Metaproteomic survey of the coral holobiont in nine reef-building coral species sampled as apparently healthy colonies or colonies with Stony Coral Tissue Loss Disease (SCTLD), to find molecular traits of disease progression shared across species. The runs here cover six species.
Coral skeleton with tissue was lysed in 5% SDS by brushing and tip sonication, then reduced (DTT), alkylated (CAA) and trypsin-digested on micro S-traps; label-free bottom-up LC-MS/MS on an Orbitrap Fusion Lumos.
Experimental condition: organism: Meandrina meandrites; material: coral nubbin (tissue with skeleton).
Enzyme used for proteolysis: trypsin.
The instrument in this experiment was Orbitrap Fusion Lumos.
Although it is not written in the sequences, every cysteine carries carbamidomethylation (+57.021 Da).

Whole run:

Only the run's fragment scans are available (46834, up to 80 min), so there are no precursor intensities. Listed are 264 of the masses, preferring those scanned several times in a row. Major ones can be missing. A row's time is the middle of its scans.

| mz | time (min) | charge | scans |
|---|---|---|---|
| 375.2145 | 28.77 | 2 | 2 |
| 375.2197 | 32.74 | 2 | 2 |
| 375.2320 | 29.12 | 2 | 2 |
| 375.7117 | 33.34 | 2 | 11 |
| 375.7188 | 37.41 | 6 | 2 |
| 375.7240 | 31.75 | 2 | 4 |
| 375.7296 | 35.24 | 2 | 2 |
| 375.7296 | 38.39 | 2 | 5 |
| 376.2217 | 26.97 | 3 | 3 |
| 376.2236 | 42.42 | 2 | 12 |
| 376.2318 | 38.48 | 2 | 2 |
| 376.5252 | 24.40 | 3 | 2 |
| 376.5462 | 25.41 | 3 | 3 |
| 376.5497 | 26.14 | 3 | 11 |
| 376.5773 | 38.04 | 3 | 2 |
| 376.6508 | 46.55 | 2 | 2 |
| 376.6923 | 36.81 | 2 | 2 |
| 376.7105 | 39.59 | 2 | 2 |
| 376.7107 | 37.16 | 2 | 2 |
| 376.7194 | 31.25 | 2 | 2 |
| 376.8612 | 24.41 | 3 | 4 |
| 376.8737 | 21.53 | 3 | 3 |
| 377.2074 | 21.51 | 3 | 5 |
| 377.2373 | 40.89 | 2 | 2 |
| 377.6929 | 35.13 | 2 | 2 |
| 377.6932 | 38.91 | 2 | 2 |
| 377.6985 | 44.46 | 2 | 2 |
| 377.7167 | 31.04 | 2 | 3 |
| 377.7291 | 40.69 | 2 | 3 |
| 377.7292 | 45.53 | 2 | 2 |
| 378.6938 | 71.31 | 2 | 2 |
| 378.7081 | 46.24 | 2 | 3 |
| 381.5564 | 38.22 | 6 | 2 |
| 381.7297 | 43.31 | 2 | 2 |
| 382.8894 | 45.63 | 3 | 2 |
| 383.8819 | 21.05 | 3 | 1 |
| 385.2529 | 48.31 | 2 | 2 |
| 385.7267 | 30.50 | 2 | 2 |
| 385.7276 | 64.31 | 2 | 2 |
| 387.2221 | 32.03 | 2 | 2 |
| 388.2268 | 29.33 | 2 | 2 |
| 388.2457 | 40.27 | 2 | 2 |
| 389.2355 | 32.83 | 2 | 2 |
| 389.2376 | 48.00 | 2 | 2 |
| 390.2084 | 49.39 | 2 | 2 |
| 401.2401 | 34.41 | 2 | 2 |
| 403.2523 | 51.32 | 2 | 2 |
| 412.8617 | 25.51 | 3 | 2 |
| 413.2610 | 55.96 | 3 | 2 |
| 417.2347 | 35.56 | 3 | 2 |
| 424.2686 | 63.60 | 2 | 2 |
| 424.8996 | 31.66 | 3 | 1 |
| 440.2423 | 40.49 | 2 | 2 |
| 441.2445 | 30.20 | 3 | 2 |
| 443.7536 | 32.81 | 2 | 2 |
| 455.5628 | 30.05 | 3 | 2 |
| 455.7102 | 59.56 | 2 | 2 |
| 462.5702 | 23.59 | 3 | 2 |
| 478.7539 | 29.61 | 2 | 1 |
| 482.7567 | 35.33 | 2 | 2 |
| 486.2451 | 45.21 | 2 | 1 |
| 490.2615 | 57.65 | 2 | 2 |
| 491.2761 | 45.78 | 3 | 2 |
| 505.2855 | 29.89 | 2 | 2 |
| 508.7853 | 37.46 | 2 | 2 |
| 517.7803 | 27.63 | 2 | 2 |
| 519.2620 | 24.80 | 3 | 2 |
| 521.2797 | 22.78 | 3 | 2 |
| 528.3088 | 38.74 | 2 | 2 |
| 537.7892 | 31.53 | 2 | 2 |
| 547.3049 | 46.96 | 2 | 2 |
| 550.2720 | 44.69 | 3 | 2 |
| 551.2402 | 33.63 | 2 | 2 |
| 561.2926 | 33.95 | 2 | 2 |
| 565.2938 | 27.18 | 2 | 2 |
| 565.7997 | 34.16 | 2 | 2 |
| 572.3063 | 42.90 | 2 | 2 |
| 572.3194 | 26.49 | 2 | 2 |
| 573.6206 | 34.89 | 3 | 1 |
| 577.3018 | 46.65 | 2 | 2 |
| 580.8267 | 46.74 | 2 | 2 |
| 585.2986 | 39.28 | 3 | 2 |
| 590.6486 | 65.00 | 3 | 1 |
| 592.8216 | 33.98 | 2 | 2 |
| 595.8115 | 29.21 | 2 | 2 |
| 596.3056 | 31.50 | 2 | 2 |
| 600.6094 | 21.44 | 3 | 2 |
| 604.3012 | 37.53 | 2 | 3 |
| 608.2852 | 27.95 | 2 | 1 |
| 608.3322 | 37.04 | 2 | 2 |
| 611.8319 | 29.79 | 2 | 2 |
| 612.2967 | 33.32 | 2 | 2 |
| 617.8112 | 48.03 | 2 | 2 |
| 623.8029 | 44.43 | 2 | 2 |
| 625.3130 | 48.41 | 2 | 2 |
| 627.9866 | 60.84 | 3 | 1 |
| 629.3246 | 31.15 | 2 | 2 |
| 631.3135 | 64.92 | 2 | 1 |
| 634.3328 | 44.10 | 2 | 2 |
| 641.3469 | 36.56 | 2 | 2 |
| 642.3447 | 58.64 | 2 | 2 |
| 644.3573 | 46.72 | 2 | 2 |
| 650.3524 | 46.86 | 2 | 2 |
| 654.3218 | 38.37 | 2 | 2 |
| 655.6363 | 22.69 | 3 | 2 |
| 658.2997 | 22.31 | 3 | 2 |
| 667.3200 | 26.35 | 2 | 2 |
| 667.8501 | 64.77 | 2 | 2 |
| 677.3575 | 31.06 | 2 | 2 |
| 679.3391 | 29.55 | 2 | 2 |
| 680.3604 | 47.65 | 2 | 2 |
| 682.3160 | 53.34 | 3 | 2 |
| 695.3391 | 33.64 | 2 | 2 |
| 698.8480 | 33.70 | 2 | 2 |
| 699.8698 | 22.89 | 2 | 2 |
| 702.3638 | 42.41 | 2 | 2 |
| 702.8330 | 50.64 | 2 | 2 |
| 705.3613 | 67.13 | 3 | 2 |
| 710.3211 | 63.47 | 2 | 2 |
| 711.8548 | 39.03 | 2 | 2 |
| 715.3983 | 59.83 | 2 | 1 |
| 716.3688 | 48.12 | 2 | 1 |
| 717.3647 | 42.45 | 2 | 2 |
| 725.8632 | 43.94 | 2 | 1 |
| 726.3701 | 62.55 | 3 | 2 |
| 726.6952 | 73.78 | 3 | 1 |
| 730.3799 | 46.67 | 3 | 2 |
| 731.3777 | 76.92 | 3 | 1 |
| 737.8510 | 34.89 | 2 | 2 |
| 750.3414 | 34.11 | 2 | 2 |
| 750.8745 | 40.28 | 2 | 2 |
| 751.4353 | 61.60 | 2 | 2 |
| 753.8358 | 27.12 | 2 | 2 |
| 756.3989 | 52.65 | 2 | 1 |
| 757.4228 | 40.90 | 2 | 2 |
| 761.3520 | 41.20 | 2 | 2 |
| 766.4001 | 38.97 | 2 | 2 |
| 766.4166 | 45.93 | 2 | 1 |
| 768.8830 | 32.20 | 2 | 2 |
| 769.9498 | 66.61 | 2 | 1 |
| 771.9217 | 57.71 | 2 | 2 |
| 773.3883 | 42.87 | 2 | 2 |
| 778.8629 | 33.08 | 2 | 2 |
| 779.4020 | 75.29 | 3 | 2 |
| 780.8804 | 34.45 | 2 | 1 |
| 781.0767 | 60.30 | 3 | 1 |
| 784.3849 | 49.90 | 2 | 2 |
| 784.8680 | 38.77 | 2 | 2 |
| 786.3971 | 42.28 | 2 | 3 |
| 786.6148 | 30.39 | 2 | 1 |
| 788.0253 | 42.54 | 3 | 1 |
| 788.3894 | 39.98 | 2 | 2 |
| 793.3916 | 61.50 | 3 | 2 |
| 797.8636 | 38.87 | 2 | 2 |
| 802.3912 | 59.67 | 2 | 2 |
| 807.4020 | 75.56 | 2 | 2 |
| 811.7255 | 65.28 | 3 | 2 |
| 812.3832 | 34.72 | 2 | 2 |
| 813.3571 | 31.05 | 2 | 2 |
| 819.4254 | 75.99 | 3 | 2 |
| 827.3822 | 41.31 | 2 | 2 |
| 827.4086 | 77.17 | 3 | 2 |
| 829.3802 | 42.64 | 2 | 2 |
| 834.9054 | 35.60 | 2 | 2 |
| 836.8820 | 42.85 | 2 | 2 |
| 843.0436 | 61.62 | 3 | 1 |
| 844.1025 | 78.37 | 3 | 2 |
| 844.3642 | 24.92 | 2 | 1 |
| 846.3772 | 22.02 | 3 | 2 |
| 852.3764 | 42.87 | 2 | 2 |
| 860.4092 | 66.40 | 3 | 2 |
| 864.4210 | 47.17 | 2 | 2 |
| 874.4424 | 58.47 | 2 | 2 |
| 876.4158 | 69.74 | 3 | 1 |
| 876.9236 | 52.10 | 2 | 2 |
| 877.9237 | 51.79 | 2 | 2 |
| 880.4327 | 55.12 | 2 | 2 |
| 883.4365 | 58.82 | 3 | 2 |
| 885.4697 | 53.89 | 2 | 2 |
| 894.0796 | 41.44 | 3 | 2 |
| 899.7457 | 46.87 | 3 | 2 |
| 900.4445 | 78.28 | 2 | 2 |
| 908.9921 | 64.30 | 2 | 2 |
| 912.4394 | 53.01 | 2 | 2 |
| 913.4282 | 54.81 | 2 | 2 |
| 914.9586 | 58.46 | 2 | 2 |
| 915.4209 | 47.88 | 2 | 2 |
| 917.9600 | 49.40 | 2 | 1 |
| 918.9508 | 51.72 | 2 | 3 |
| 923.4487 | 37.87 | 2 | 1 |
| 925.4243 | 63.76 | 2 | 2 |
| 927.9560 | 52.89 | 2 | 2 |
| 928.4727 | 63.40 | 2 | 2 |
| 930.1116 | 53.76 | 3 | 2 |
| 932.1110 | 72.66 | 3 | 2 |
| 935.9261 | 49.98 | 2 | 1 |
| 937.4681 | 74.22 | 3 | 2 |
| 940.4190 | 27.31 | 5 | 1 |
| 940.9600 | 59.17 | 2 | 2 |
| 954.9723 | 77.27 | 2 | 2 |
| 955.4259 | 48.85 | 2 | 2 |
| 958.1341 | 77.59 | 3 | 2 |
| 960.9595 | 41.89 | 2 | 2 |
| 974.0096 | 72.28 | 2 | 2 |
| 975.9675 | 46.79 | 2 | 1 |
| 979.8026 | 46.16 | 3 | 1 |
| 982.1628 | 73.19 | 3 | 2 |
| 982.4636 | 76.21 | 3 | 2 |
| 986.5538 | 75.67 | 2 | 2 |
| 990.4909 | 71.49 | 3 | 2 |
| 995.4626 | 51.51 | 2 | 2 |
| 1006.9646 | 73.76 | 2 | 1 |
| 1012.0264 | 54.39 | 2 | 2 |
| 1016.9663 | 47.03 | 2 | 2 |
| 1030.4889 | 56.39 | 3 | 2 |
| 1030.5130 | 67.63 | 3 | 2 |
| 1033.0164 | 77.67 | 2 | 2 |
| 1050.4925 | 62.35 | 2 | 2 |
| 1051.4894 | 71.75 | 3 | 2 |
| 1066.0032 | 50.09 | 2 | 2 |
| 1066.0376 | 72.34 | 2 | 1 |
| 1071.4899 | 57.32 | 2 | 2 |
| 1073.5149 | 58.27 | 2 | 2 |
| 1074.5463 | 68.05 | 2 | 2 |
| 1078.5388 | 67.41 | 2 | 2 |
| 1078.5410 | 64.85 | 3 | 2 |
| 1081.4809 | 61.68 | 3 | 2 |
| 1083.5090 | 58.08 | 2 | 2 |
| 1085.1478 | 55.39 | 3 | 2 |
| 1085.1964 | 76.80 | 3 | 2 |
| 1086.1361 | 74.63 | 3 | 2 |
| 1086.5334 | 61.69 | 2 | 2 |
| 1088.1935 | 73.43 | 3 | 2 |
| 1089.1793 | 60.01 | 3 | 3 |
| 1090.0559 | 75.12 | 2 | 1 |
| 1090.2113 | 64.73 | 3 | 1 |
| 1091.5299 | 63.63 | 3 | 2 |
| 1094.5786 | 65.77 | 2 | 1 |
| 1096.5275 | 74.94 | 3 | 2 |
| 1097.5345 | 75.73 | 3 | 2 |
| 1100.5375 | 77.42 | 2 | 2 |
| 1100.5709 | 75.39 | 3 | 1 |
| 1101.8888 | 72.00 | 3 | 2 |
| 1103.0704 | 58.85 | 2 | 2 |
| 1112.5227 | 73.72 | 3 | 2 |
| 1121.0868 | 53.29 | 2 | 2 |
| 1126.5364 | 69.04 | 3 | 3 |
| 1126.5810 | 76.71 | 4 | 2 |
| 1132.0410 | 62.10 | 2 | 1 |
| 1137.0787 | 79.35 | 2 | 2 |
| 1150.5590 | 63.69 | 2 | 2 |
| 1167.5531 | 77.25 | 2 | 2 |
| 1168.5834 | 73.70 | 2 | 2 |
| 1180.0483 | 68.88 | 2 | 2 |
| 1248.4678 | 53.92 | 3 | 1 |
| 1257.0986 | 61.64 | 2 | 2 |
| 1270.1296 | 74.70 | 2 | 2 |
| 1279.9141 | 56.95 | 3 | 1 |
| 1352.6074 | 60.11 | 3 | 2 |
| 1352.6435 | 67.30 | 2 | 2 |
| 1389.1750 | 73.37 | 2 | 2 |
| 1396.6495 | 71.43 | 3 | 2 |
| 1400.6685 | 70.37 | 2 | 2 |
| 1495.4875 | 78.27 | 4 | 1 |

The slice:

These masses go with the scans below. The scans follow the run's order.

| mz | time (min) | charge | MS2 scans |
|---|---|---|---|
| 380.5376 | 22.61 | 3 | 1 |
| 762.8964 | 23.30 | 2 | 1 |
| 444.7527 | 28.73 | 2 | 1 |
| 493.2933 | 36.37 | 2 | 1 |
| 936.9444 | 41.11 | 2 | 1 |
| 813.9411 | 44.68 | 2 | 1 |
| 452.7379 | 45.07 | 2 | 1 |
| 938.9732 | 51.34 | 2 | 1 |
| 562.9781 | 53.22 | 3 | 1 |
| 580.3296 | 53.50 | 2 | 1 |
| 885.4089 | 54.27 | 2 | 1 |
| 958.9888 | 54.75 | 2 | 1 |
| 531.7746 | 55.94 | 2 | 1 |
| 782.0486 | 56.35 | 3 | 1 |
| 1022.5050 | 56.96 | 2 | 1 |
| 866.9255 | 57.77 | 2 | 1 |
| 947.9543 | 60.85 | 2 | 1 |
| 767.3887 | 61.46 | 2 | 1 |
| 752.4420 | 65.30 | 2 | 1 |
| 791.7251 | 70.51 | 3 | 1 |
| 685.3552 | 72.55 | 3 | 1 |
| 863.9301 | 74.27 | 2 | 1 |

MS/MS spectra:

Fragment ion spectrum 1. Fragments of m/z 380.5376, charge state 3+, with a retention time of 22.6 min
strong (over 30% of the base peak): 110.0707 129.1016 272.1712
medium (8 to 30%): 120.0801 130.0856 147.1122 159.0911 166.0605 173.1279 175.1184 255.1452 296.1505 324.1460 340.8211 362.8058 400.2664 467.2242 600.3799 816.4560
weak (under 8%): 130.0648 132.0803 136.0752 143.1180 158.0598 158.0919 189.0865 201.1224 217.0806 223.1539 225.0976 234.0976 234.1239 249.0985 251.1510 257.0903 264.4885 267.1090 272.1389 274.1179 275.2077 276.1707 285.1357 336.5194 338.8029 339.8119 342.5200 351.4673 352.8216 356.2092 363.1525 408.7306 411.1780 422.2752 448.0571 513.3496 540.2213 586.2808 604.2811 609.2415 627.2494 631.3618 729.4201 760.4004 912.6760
Peptide call: HWSESLKPR
Posterior probability: 0.99
Assigned peaks: 110.0707 (imm. H) | 272.1712 (y2) | 175.1184 (y1) | 324.1460 (b2) | 400.2664 (y3) | 173.1279 (internal SL-CO) | 159.0911 (imm. W) | 296.1505 (a2) | 816.4560 (y7) | 600.3799 (y5) | 255.1452 (y2-NH3) | 513.3496 (y4) | 411.1780 (b3) | 540.2213 (b4) | 609.2415 (b5-H2O) | 158.0919 (y1-NH3) | 201.1224 (internal SL) | 356.2092 (y6-H2O++) | 408.7306 (y7++) | 627.2494 (b5) | 729.4201 (y6) | 274.1179 (internal WS) | 217.0806 (internal SE) | 189.0865 (internal SE-CO)

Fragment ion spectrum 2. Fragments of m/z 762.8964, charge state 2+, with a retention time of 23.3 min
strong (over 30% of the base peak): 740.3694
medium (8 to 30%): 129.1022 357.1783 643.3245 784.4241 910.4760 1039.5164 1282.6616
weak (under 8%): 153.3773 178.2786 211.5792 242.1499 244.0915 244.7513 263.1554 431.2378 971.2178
Peptide call: unidentified

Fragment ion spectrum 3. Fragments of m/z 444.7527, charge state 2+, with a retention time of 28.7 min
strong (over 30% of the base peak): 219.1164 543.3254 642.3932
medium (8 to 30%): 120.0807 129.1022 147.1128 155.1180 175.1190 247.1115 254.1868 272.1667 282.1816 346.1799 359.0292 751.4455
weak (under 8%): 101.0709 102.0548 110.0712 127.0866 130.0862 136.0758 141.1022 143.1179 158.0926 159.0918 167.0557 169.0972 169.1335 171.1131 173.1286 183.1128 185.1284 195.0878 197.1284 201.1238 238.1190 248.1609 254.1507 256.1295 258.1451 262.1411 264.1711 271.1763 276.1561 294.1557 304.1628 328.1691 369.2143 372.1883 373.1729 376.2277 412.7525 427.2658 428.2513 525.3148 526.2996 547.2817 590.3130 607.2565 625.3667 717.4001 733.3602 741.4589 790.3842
Peptide call: M[Oxidation]VVPSALR
Posterior probability: 0.99
Assigned peaks: 543.3254 (y5) | 219.1164 (a2) | 642.3932 (y6) | 247.1115 (b2) | 346.1799 (b3) | 175.1190 (y1) | 282.1816 (b3-CH4SO) | 272.1667 (y5++) | 526.2996 (y5-NH3) | 741.4589 (y7) | 183.1128 (b2-CH4SO) | 525.3148 (y5-H2O) | 256.1295 (internal PSA) | 158.0926 (y1-NH3) | 197.1284 (internal VP) | 369.2143 (internal PSAL) | 625.3667 (y6-NH3) | 185.1284 (internal AL) | 328.1691 (b3-H2O) | 271.1763 (y2-NH3) | 169.1335 (internal VP-CO) | 412.7525 (precursor-CH4SO++) | 238.1190 (internal PSA-H2O)

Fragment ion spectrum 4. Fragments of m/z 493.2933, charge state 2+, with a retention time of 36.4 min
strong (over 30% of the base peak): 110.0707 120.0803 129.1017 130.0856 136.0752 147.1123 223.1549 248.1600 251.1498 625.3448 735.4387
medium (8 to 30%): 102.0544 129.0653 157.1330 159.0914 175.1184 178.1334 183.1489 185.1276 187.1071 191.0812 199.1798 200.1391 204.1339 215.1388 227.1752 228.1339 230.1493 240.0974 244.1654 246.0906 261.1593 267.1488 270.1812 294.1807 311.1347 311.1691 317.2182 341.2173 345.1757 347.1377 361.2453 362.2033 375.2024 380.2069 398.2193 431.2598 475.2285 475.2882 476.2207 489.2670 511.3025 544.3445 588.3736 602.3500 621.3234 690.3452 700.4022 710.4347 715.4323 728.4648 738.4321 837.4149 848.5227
Peptide call: HLFLNLTK
Posterior probability: 0.90
Assigned peaks: 110.0707 (imm. H) | 120.0803 (imm. F) | 129.1017 (y1-H2O) | 147.1123 (y1) | 223.1549 (a2) | 248.1600 (y2) | 251.1498 (b2) | 625.3448 (b5) | 735.4387 (y6) | 130.0856 (y1-NH3) | 848.5227 (y7) | 230.1493 (y2-H2O) | 228.1339 (internal LN) | 738.4321 (b6) | 380.2069 (b3-H2O) | 375.2024 (internal FLN) | 398.2193 (b3) | 511.3025 (b4) | 261.1593 (internal LF) | 215.1388 (internal LT) | 341.2173 (internal LNL) | 475.2882 (y4) | 361.2453 (y3) | 588.3736 (y5) | 200.1391 (internal LN-CO) | 710.4347 (a6)

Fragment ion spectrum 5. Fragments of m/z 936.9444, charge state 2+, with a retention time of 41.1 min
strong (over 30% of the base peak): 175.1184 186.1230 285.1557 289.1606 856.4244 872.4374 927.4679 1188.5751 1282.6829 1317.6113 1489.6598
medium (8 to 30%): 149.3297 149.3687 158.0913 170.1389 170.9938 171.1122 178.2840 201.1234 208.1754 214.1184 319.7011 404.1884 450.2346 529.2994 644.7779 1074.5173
Peptide call: AVNVGDEGGFAPNIQDNR
Posterior probability: 0.99
Assigned peaks: 856.4244 (y7) | 1489.6598 (y14) | 285.1557 (b3) | 1188.5751 (y11) | 927.4679 (y8) | 289.1606 (y2) | 1317.6113 (y12) | 175.1184 (y1) | 186.1230 (internal VN-CO) | 171.1122 (b2) | 1074.5173 (y9) | 404.1884 (y3) | 214.1184 (internal VN) | 158.0913 (y1-NH3)

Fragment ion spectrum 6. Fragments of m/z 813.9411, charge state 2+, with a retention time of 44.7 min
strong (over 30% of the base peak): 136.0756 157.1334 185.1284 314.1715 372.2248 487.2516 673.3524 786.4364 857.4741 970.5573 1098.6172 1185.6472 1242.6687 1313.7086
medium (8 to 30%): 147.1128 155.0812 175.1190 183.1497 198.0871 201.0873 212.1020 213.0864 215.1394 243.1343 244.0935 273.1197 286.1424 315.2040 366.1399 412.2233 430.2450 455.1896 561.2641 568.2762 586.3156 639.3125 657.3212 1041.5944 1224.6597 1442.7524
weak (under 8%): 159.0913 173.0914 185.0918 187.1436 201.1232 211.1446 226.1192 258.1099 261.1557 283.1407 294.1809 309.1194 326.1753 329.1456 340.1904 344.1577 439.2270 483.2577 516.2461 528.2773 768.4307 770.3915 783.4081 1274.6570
Peptide call: ALEAGSGALALSVDGPAK
Posterior probability: 0.99
Assigned peaks: 372.2248 (y4) | 157.1334 (a2) | 1242.6687 (y14) | 857.4741 (y9) | 185.1284 (b2) | 673.3524 (y7) | 970.5573 (y10) | 786.4364 (y8) | 1098.6172 (y12) | 487.2516 (y5) | 1313.7086 (y15) | 314.1715 (b3) | 1185.6472 (y13) | 586.3156 (y6) | 147.1128 (y1) | 1041.5944 (y11) | 639.3125 (b8-H2O) | 315.2040 (y3) | 243.1343 (internal LE) | 1442.7524 (y16) | 657.3212 (b8) | 568.2762 (b7-H2O) | 1224.6597 (y14-H2O) | 215.1394 (internal LE-CO) | 155.0812 (internal GP) | 273.1197 (internal AGSG) | 201.0873 (internal EA) | 226.1192 (internal GPA) | 201.1232 (y2-NH3) | 768.4307 (y8-H2O) | 173.0914 (internal EA-CO) | 258.1099 (internal EAG)

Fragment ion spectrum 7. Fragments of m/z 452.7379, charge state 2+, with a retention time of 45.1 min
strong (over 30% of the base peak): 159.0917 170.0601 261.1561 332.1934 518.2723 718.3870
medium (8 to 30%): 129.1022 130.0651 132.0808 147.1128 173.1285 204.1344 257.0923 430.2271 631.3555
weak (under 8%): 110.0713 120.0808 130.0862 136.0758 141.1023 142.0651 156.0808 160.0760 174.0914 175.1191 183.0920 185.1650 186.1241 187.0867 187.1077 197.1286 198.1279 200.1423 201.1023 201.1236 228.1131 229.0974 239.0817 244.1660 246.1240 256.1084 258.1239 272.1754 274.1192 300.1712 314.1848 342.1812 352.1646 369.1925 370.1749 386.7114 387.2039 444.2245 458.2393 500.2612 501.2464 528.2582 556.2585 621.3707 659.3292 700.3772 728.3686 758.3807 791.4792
Peptide call: WSLWAGGK
Posterior probability: 0.99
Assigned peaks: 159.0917 (imm. W) | 332.1934 (y4) | 718.3870 (y7) | 261.1561 (y3) | 518.2723 (y5) | 631.3555 (y6) | 129.1022 (y1-H2O) | 204.1344 (y2) | 147.1128 (y1) | 173.1285 (internal SL-CO) | 387.2039 (b3) | 130.0862 (y1-NH3) | 256.1084 (b2-H2O) | 246.1240 (a2) | 274.1192 (b2) | 369.1925 (b3-H2O) | 186.1241 (y2-H2O) | 201.1236 (internal SL) | 258.1239 (internal WA) | 700.3772 (y7-H2O) | 272.1754 (internal LW-CO) | 314.1848 (y4-H2O) | 458.2393 (internal SLWA) | 300.1712 (internal LW) | 444.2245 (precursor-NH3++) | 501.2464 (y5-NH3) | 187.1077 (y2-NH3)

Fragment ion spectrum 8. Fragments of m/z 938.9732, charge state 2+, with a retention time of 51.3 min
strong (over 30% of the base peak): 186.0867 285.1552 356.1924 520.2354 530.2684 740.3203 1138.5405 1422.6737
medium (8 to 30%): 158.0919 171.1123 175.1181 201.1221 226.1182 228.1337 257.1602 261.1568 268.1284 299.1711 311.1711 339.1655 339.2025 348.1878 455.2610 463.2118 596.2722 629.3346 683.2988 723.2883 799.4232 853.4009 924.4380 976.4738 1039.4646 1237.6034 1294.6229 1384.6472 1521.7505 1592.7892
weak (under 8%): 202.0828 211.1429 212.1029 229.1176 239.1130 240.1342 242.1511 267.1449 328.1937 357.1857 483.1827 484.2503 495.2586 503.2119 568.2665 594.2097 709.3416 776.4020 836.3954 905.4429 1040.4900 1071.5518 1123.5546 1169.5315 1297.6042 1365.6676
Peptide call: NAVAVGAGVVDALGYGDNSK
Posterior probability: 0.99
Assigned peaks: 285.1552 (b3) | 740.3203 (y7) | 356.1924 (b4) | 186.0867 (b2) | 520.2354 (y5) | 1138.5405 (y11) | 1422.6737 (y15) | 158.0919 (a2) | 1039.4646 (y10) | 924.4380 (y9) | 853.4009 (y8) | 683.2988 (y6) | 1294.6229 (y13) | 348.1878 (y3) | 257.1602 (a3) | 268.1284 (b3-NH3) | 228.1337 (internal AVG) | 455.2610 (b5) | 1521.7505 (y16) | 1592.7892 (y17) | 339.1655 (b4-NH3) | 171.1123 (internal AV) | 463.2118 (y4) | 1237.6034 (y12) | 299.1711 (internal AVGA) | 723.2883 (y7-NH3) | 1365.6676 (y14) | 242.1511 (internal AVA) | 503.2119 (y5-NH3) | 267.1449 (b3-H2O) | 495.2586 (b6-NH3) | 202.0828 (internal NS)

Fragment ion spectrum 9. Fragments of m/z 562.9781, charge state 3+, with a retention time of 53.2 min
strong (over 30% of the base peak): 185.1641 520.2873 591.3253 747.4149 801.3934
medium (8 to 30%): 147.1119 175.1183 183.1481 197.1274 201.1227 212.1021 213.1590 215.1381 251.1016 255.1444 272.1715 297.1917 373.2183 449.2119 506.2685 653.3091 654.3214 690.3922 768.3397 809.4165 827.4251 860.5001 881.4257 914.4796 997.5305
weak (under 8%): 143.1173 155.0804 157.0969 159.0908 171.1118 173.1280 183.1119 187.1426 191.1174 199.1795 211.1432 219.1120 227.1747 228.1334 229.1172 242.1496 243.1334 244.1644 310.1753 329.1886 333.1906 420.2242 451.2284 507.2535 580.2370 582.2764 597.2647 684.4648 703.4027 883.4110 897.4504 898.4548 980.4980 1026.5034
Peptide call: LVLNGDNTLGVAFTPR
Posterior probability: 0.99
Assigned peaks: 747.4149 (y7) | 591.3253 (y5) | 520.2873 (y4) | 185.1641 (a2) | 215.1381 (internal TL) | 213.1590 (b2) | 175.1183 (y1) | 827.4251 (b8) | 373.2183 (y3) | 272.1715 (y2) | 255.1444 (y2-NH3) | 690.3922 (y6) | 860.5001 (y8) | 809.4165 (b8-H2O) | 997.5305 (b10) | 197.1274 (internal TL-H2O) | 228.1334 (internal LN) | 219.1120 (internal AF) | 143.1173 (internal LG-CO) | 187.1426 (internal TL-CO) | 191.1174 (internal AF-CO) | 157.0969 (internal GV) | 980.4980 (b10-NH3) | 171.1118 (internal LG)
Further peaks fit a co-eluting peptide: GGPLFFSSWK [z=2] - 147.1119 (y1) | 212.1021 (b3) | 333.1906 (y2) | 420.2242 (y3) | 507.2535 (y4) | 654.3214 (y5) | 801.3934 (y6) | 914.4796 (y7)

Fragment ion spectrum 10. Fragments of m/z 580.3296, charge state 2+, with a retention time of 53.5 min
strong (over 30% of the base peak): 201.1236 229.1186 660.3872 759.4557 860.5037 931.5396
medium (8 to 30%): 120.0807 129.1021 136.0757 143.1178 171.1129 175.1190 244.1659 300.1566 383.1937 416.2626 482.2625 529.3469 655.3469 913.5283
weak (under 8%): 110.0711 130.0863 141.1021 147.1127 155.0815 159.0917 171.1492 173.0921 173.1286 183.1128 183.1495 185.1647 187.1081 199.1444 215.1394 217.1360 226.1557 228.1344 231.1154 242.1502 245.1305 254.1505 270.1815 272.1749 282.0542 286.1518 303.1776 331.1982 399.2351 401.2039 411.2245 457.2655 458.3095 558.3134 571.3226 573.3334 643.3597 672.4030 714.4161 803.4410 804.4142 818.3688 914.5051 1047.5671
Peptide call: DLATVMILQR
Posterior probability: 0.99
Assigned peaks: 201.1236 (a2) | 660.3872 (y5) | 860.5037 (y7) | 931.5396 (y8) | 229.1186 (b2) | 759.4557 (y6) | 529.3469 (y4) | 383.1937 (b4-H2O) | 416.2626 (y3) | 300.1566 (b3) | 175.1190 (y1) | 913.5283 (y8-H2O) | 482.2625 (b5-H2O) | 303.1776 (y2) | 401.2039 (b4) | 457.2655 (y8-H2O++) | 173.0921 (internal AT) | 242.1502 (internal LQ) | 286.1518 (y2-NH3) | 399.2351 (y3-NH3) | 231.1154 (internal VM) | 643.3597 (y5-NH3) | 155.0815 (internal AT-H2O) | 245.1305 (internal MI) | 571.3226 (precursor-H2O++) | 217.1360 (internal MI-CO)

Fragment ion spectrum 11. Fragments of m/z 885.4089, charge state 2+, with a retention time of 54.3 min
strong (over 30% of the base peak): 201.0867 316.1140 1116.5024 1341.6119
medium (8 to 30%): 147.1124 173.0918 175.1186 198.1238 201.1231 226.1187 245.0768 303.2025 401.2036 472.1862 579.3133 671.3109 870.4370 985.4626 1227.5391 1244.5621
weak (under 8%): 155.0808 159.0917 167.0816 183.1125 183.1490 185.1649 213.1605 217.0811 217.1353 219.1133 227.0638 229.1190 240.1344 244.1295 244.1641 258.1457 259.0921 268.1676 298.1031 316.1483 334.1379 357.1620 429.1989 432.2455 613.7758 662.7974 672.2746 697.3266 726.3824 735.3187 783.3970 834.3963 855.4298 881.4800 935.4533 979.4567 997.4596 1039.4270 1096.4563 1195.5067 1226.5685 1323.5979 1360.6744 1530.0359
Peptide call: AEDIPQMDSGFFEGVK
Posterior probability: 0.99
Assigned peaks: 316.1140 (b3) | 1341.6119 (y12) | 1116.5024 (y10) | 201.0867 (b2) | 226.1187 (internal PQ) | 201.1231 (internal DI-CO) | 870.4370 (y8) | 985.4626 (y9) | 671.3109 (y12++) | 173.0918 (a2) | 401.2036 (a4) | 579.3133 (y5) | 1244.5621 (y11) | 147.1124 (y1) | 1227.5391 (y11-NH3) | 245.0768 (internal ED) | 472.1862 (internal PQMD) | 303.2025 (y3) | 198.1238 (internal PQ-CO) | 783.3970 (y7) | 432.2455 (y4) | 662.7974 (y12-NH3++) | 726.3824 (y6) | 229.1190 (internal DI) | 357.1620 (internal PQM) | 217.0811 (internal ED-CO) | 613.7758 (y11-H2O++) | 334.1379 (internal FEG) | 1323.5979 (y12-H2O) | 429.1989 (b4) | 298.1031 (b3-H2O)

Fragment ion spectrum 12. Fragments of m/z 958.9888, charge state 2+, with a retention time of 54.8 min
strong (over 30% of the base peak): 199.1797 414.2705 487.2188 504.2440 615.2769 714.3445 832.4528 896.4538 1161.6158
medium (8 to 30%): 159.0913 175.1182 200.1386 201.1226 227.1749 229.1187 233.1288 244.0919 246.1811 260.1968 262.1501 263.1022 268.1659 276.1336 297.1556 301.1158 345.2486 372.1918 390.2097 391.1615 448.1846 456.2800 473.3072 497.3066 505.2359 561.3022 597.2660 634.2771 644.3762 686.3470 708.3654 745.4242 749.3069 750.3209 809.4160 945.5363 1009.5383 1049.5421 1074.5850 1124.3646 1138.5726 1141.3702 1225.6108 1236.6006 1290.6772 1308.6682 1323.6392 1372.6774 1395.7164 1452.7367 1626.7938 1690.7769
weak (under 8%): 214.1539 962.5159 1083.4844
Peptide call: LISSGSFSEISTFM[Oxidation]PGLK
Posterior probability: 0.99
Assigned peaks: 414.2705 (y4) | 199.1797 (a2) | 832.4528 (y8-CH4SO) | 896.4538 (y8) | 1161.6158 (y11-CH4SO) | 227.1749 (b2) | 1225.6108 (y11) | 1009.5383 (y9) | 1626.7938 (y16-CH4SO) | 945.5363 (y9-CH4SO) | 1372.6774 (y12) | 497.3066 (y5-CH4SO) | 561.3022 (y5) | 1074.5850 (y10-CH4SO) | 1138.5726 (y10) | 708.3654 (y6) | 1690.7769 (y16) | 1395.7164 (y13-CH4SO) | 745.4242 (y7-CH4SO) | 1452.7367 (y14-CH4SO) | 268.1659 (internal PGL) | 809.4160 (y7) | 644.3762 (y6-CH4SO) | 260.1968 (y2)

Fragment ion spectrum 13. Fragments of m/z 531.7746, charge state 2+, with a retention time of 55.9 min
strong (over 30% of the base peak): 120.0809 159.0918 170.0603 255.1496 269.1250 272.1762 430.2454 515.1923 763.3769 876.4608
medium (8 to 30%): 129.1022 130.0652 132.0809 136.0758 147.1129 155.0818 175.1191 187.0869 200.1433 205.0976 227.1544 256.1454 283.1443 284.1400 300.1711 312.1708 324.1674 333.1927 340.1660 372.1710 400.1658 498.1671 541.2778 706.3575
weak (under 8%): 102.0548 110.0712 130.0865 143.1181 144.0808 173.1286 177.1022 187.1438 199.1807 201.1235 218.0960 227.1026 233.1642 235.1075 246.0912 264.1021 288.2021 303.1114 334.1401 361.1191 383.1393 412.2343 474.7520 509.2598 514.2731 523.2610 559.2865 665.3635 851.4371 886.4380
Peptide call: WLGFEPWK
Posterior probability: 0.99
Assigned peaks: 763.3769 (y6) | 430.2454 (y3) | 272.1762 (a2) | 159.0918 (imm. W) | 876.4608 (y7) | 120.0809 (imm. F) | 284.1400 (internal PW) | 256.1454 (internal PW-CO) | 147.1129 (y1) | 541.2778 (y4-H2O) | 129.1022 (y1-H2O) | 333.1927 (y2) | 706.3575 (y5) | 300.1711 (b2) | 205.0976 (internal GF) | 559.2865 (y4) | 130.0865 (y1-NH3) | 177.1022 (internal GF-CO) | 227.1026 (internal EP) | 412.2343 (y3-H2O) | 523.2610 (precursor-NH3++) | 334.1401 (internal GFE) | 102.0548 (imm. E)

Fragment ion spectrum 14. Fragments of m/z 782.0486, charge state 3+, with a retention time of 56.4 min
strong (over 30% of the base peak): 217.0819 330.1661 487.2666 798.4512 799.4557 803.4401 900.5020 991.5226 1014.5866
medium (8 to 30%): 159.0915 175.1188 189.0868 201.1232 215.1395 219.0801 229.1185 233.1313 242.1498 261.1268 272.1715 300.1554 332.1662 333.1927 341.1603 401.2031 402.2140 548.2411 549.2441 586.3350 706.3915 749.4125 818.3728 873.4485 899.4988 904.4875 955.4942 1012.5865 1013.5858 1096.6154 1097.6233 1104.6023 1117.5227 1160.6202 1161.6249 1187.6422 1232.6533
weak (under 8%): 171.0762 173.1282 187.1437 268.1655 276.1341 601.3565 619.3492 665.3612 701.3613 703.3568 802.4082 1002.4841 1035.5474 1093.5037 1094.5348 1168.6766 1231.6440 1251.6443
Peptide call: EVISHVM[Oxidation]QSSLDEATDPWGVK
Posterior probability: 0.90
Assigned peaks: 586.3350 (y5) | 159.0915 (imm. W) | 201.1232 (a2) | 229.1185 (b2) | 1117.5227 (y10) | 873.4485 (y8) | 665.3612 (b6) | 1002.4841 (y9) | 802.4082 (y7) | 701.3613 (y6)

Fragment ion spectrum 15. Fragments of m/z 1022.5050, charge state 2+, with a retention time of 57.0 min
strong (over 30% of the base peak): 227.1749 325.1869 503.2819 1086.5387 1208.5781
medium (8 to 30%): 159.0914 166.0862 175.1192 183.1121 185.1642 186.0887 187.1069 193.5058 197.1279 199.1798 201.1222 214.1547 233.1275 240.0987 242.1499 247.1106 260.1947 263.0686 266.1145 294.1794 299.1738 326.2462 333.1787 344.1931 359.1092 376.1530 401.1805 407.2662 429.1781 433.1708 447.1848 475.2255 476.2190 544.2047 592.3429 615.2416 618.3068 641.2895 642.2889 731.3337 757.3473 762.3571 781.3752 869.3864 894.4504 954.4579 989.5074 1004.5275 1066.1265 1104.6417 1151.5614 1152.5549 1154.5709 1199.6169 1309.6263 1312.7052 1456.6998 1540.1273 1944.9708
Peptide call: none found

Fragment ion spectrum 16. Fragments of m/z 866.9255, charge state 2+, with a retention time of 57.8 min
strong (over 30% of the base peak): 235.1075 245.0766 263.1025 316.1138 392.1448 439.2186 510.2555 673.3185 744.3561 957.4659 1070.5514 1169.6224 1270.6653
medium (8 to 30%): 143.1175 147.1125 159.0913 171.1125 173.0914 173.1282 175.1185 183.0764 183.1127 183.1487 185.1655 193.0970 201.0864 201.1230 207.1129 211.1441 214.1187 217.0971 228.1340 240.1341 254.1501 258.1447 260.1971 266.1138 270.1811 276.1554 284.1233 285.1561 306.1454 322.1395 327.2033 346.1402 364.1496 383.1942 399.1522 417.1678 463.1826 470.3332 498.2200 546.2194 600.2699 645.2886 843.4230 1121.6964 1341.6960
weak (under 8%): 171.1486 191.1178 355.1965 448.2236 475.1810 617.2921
Peptide call: FDEATVLNVAYAYEK
Posterior probability: 0.99
Assigned peaks: 1070.5514 (y9) | 263.1025 (b2) | 957.4659 (y8) | 744.3561 (y6) | 235.1075 (a2) | 439.2186 (y3) | 510.2555 (y4) | 392.1448 (b3) | 673.3185 (y5) | 1270.6653 (y11) | 1169.6224 (y10) | 245.0766 (internal DE) | 316.1138 (internal DEA) | 546.2194 (b5-H2O) | 147.1125 (y1) | 843.4230 (y7) | 276.1554 (y2) | 171.1125 (internal VA) | 143.1175 (internal VA-CO) | 228.1340 (internal LN) | 285.1561 (internal NVA) | 1341.6960 (y12) | 463.1826 (b4) | 327.2033 (internal VLN) | 258.1447 (y2-H2O) | 364.1496 (a3) | 201.0864 (internal EA) | 201.1230 (internal TV) | 214.1187 (internal NV) | 306.1454 (internal AYA) | 645.2886 (b6-H2O) | 173.1282 (internal TV-CO) | 183.0764 (internal EA-H2O) | 183.1127 (internal TV-H2O) | 173.0914 (internal AT)

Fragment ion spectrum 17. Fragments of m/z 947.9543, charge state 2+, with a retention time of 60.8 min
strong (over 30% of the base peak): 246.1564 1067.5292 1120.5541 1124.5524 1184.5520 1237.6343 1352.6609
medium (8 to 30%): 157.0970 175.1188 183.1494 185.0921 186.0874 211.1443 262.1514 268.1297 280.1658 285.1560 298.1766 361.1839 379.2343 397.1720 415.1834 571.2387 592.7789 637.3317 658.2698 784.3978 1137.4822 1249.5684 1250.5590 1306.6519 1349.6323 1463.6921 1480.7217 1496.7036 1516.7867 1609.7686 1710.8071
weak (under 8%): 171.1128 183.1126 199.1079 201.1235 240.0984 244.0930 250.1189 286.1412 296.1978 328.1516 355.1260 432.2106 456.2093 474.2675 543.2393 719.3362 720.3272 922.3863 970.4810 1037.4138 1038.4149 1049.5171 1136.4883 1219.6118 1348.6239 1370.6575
Peptide call: no peptide assigned

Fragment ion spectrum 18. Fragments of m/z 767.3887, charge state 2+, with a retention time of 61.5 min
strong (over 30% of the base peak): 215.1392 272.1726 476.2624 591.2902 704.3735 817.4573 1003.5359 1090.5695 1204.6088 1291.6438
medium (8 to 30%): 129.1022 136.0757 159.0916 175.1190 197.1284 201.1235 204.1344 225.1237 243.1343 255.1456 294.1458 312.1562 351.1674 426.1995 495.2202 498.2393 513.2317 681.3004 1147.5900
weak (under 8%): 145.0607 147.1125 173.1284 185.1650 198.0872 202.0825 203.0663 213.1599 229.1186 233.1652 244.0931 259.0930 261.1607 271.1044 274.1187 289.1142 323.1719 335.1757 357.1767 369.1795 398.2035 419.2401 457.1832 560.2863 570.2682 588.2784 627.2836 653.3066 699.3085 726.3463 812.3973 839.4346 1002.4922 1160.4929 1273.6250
Peptide call: ELSGGSWLLDGFPR
Posterior probability: 0.99
Assigned peaks: 476.2624 (y4) | 1291.6438 (y12) | 215.1392 (a2) | 704.3735 (y6) | 817.4573 (y7) | 1003.5359 (y8) | 1204.6088 (y11) | 591.2902 (y5) | 272.1726 (y2) | 1090.5695 (y9) | 1147.5900 (y10) | 243.1343 (b2) | 255.1456 (y2-NH3) | 312.1562 (b3-H2O) | 159.0916 (imm. W) | 513.2317 (b6-H2O) | 426.1995 (b5-H2O) | 225.1237 (b2-H2O) | 175.1190 (y1) | 201.1235 (internal LS) | 1273.6250 (y12-H2O) | 369.1795 (b4-H2O) | 202.0825 (internal SGG) | 145.0607 (internal SG) | 289.1142 (internal SGGS) | 229.1186 (internal LD) | 419.2401 (y3) | 812.3973 (b8-H2O) | 173.1284 (internal LS-CO) | 274.1187 (internal SW) | 699.3085 (b7-H2O)

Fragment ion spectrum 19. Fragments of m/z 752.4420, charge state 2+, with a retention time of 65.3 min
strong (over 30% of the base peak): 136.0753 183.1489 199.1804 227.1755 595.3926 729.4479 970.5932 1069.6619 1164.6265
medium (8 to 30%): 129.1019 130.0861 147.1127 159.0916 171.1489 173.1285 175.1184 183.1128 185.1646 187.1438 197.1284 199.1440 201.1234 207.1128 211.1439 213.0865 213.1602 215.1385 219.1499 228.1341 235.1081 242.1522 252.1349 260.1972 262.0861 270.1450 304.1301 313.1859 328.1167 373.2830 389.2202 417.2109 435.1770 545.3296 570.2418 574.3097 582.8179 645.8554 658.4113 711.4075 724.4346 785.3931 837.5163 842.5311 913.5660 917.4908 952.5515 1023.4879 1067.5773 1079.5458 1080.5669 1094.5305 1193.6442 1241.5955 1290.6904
Peptide call: unassigned

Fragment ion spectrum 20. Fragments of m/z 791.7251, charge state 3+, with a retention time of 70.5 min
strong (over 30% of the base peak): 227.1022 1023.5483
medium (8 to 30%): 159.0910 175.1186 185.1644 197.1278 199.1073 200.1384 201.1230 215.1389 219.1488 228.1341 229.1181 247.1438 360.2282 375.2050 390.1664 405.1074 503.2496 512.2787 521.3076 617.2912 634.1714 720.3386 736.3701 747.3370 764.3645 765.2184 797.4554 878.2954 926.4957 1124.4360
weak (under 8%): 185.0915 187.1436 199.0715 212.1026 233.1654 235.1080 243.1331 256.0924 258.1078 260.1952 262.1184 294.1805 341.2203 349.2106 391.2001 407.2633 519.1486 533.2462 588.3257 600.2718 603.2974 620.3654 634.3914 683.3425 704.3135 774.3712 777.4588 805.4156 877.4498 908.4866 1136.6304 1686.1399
Peptide call: VFIMDNCEDLIPEYLNFIK
Posterior probability: 0.99
Assigned peaks: 1023.5483 (y8) | 227.1022 (internal PE) | 797.4554 (y6) | 512.2787 (y8++) | 247.1438 (b2) | 1124.4360 (b9) | 201.1230 (internal DL-CO) | 219.1488 (a2) | 926.4957 (y7) | 764.3645 (internal PEYLNF) | 360.2282 (b3) | 390.1664 (internal PEY) | 521.3076 (y4) | 199.1073 (internal PE-CO) | 200.1384 (internal LN-CO) | 228.1341 (internal LN) | 229.1181 (internal DL) | 617.2912 (internal PEYLN) | 405.1074 (internal CED) | 720.3386 (b6) | 503.2496 (internal IPEY) | 375.2050 (internal LNF) | 262.1184 (internal NF) | 1136.6304 (y9) | 391.2001 (internal YLN) | 908.4866 (y7-H2O) | 634.3914 (y5) | 260.1952 (y2) | 519.1486 (internal DNCE) | 407.2633 (y3)

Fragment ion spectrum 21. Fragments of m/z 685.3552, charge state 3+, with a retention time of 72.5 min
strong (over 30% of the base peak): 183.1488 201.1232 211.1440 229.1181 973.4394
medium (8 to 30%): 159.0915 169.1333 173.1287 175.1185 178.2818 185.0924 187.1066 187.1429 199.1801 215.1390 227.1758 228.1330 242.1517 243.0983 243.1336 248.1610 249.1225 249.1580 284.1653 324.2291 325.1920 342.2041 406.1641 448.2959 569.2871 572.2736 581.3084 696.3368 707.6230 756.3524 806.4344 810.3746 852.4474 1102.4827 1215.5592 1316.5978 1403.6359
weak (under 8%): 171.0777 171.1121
Peptide call: DLVPLISTLEYNDWFTK
Posterior probability: 0.99
Assigned peaks: 201.1232 (a2) | 229.1181 (b2) | 211.1440 (internal PL) | 183.1488 (internal PL-CO) | 973.4394 (y7) | 159.0915 (imm. W) | 581.3084 (y4) | 1403.6359 (y11) | 1102.4827 (y8) | 199.1801 (internal LI-CO) | 248.1610 (y2) | 810.3746 (y6) | 1215.5592 (y9) | 324.2291 (internal PLI) | 1316.5978 (y10) | 696.3368 (y5) | 243.1336 (internal LE) | 215.1390 (internal TL) | 187.1429 (internal TL-CO) | 249.1225 (internal FT) | 227.1758 (internal LI)

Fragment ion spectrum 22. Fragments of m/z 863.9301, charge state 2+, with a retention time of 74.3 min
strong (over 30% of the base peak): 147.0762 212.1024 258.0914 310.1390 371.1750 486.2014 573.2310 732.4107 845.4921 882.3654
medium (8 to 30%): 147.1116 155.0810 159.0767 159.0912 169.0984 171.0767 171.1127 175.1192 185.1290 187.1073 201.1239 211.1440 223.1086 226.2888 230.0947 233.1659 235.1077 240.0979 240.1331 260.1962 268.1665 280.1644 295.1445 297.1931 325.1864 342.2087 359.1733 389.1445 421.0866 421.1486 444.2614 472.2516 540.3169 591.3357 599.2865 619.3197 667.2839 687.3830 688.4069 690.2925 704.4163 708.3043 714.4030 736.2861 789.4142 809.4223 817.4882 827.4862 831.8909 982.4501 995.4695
Peptide call: GPGLFFILPCIDSYQ
Posterior probability: 0.99
Assigned peaks: 147.0762 (y1) | 486.2014 (internal PCID) | 882.3654 (y7) | 732.4107 (b7) | 371.1750 (internal LPC) | 573.2310 (internal PCIDS) | 212.1024 (b3) | 310.1390 (y2) | 845.4921 (b8) | 297.1931 (a4) | 472.2516 (b5) | 714.4030 (b7-H2O) | 827.4862 (b8-H2O) | 704.4163 (a7) | 268.1665 (internal PGL) | 325.1864 (b4) | 444.2614 (a5) | 155.0810 (b2) | 619.3197 (b6)

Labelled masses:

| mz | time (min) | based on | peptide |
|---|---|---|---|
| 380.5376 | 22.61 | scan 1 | HWSESLKPR |
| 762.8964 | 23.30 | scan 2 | unlabelled |
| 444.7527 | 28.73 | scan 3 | M[Oxidation]VVPSALR |
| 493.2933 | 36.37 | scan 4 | HLFLNLTK |
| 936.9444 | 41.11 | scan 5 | AVNVGDEGGFAPNIQDNR |
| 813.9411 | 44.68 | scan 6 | ALEAGSGALALSVDGPAK |
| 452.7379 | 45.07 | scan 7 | WSLWAGGK |
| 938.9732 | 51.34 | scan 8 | NAVAVGAGVVDALGYGDNSK |
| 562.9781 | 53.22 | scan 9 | LVLNGDNTLGVAFTPR |
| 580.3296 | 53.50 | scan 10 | DLATVMILQR |
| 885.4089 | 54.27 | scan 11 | AEDIPQMDSGFFEGVK |
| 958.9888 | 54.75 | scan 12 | LISSGSFSEISTFM[Oxidation]PGLK |
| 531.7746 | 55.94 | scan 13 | WLGFEPWK |
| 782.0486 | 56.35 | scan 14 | EVISHVM[Oxidation]QSSLDEATDPWGVK |
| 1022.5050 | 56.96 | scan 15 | unlabelled |
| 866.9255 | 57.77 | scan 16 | FDEATVLNVAYAYEK |
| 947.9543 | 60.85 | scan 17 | unlabelled |
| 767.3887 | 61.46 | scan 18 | ELSGGSWLLDGFPR |
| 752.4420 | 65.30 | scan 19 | unlabelled |
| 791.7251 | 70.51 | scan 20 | VFIMDNCEDLIPEYLNFIK |
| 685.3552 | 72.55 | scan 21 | DLVPLISTLEYNDWFTK |
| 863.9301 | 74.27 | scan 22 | GPGLFFILPCIDSYQ |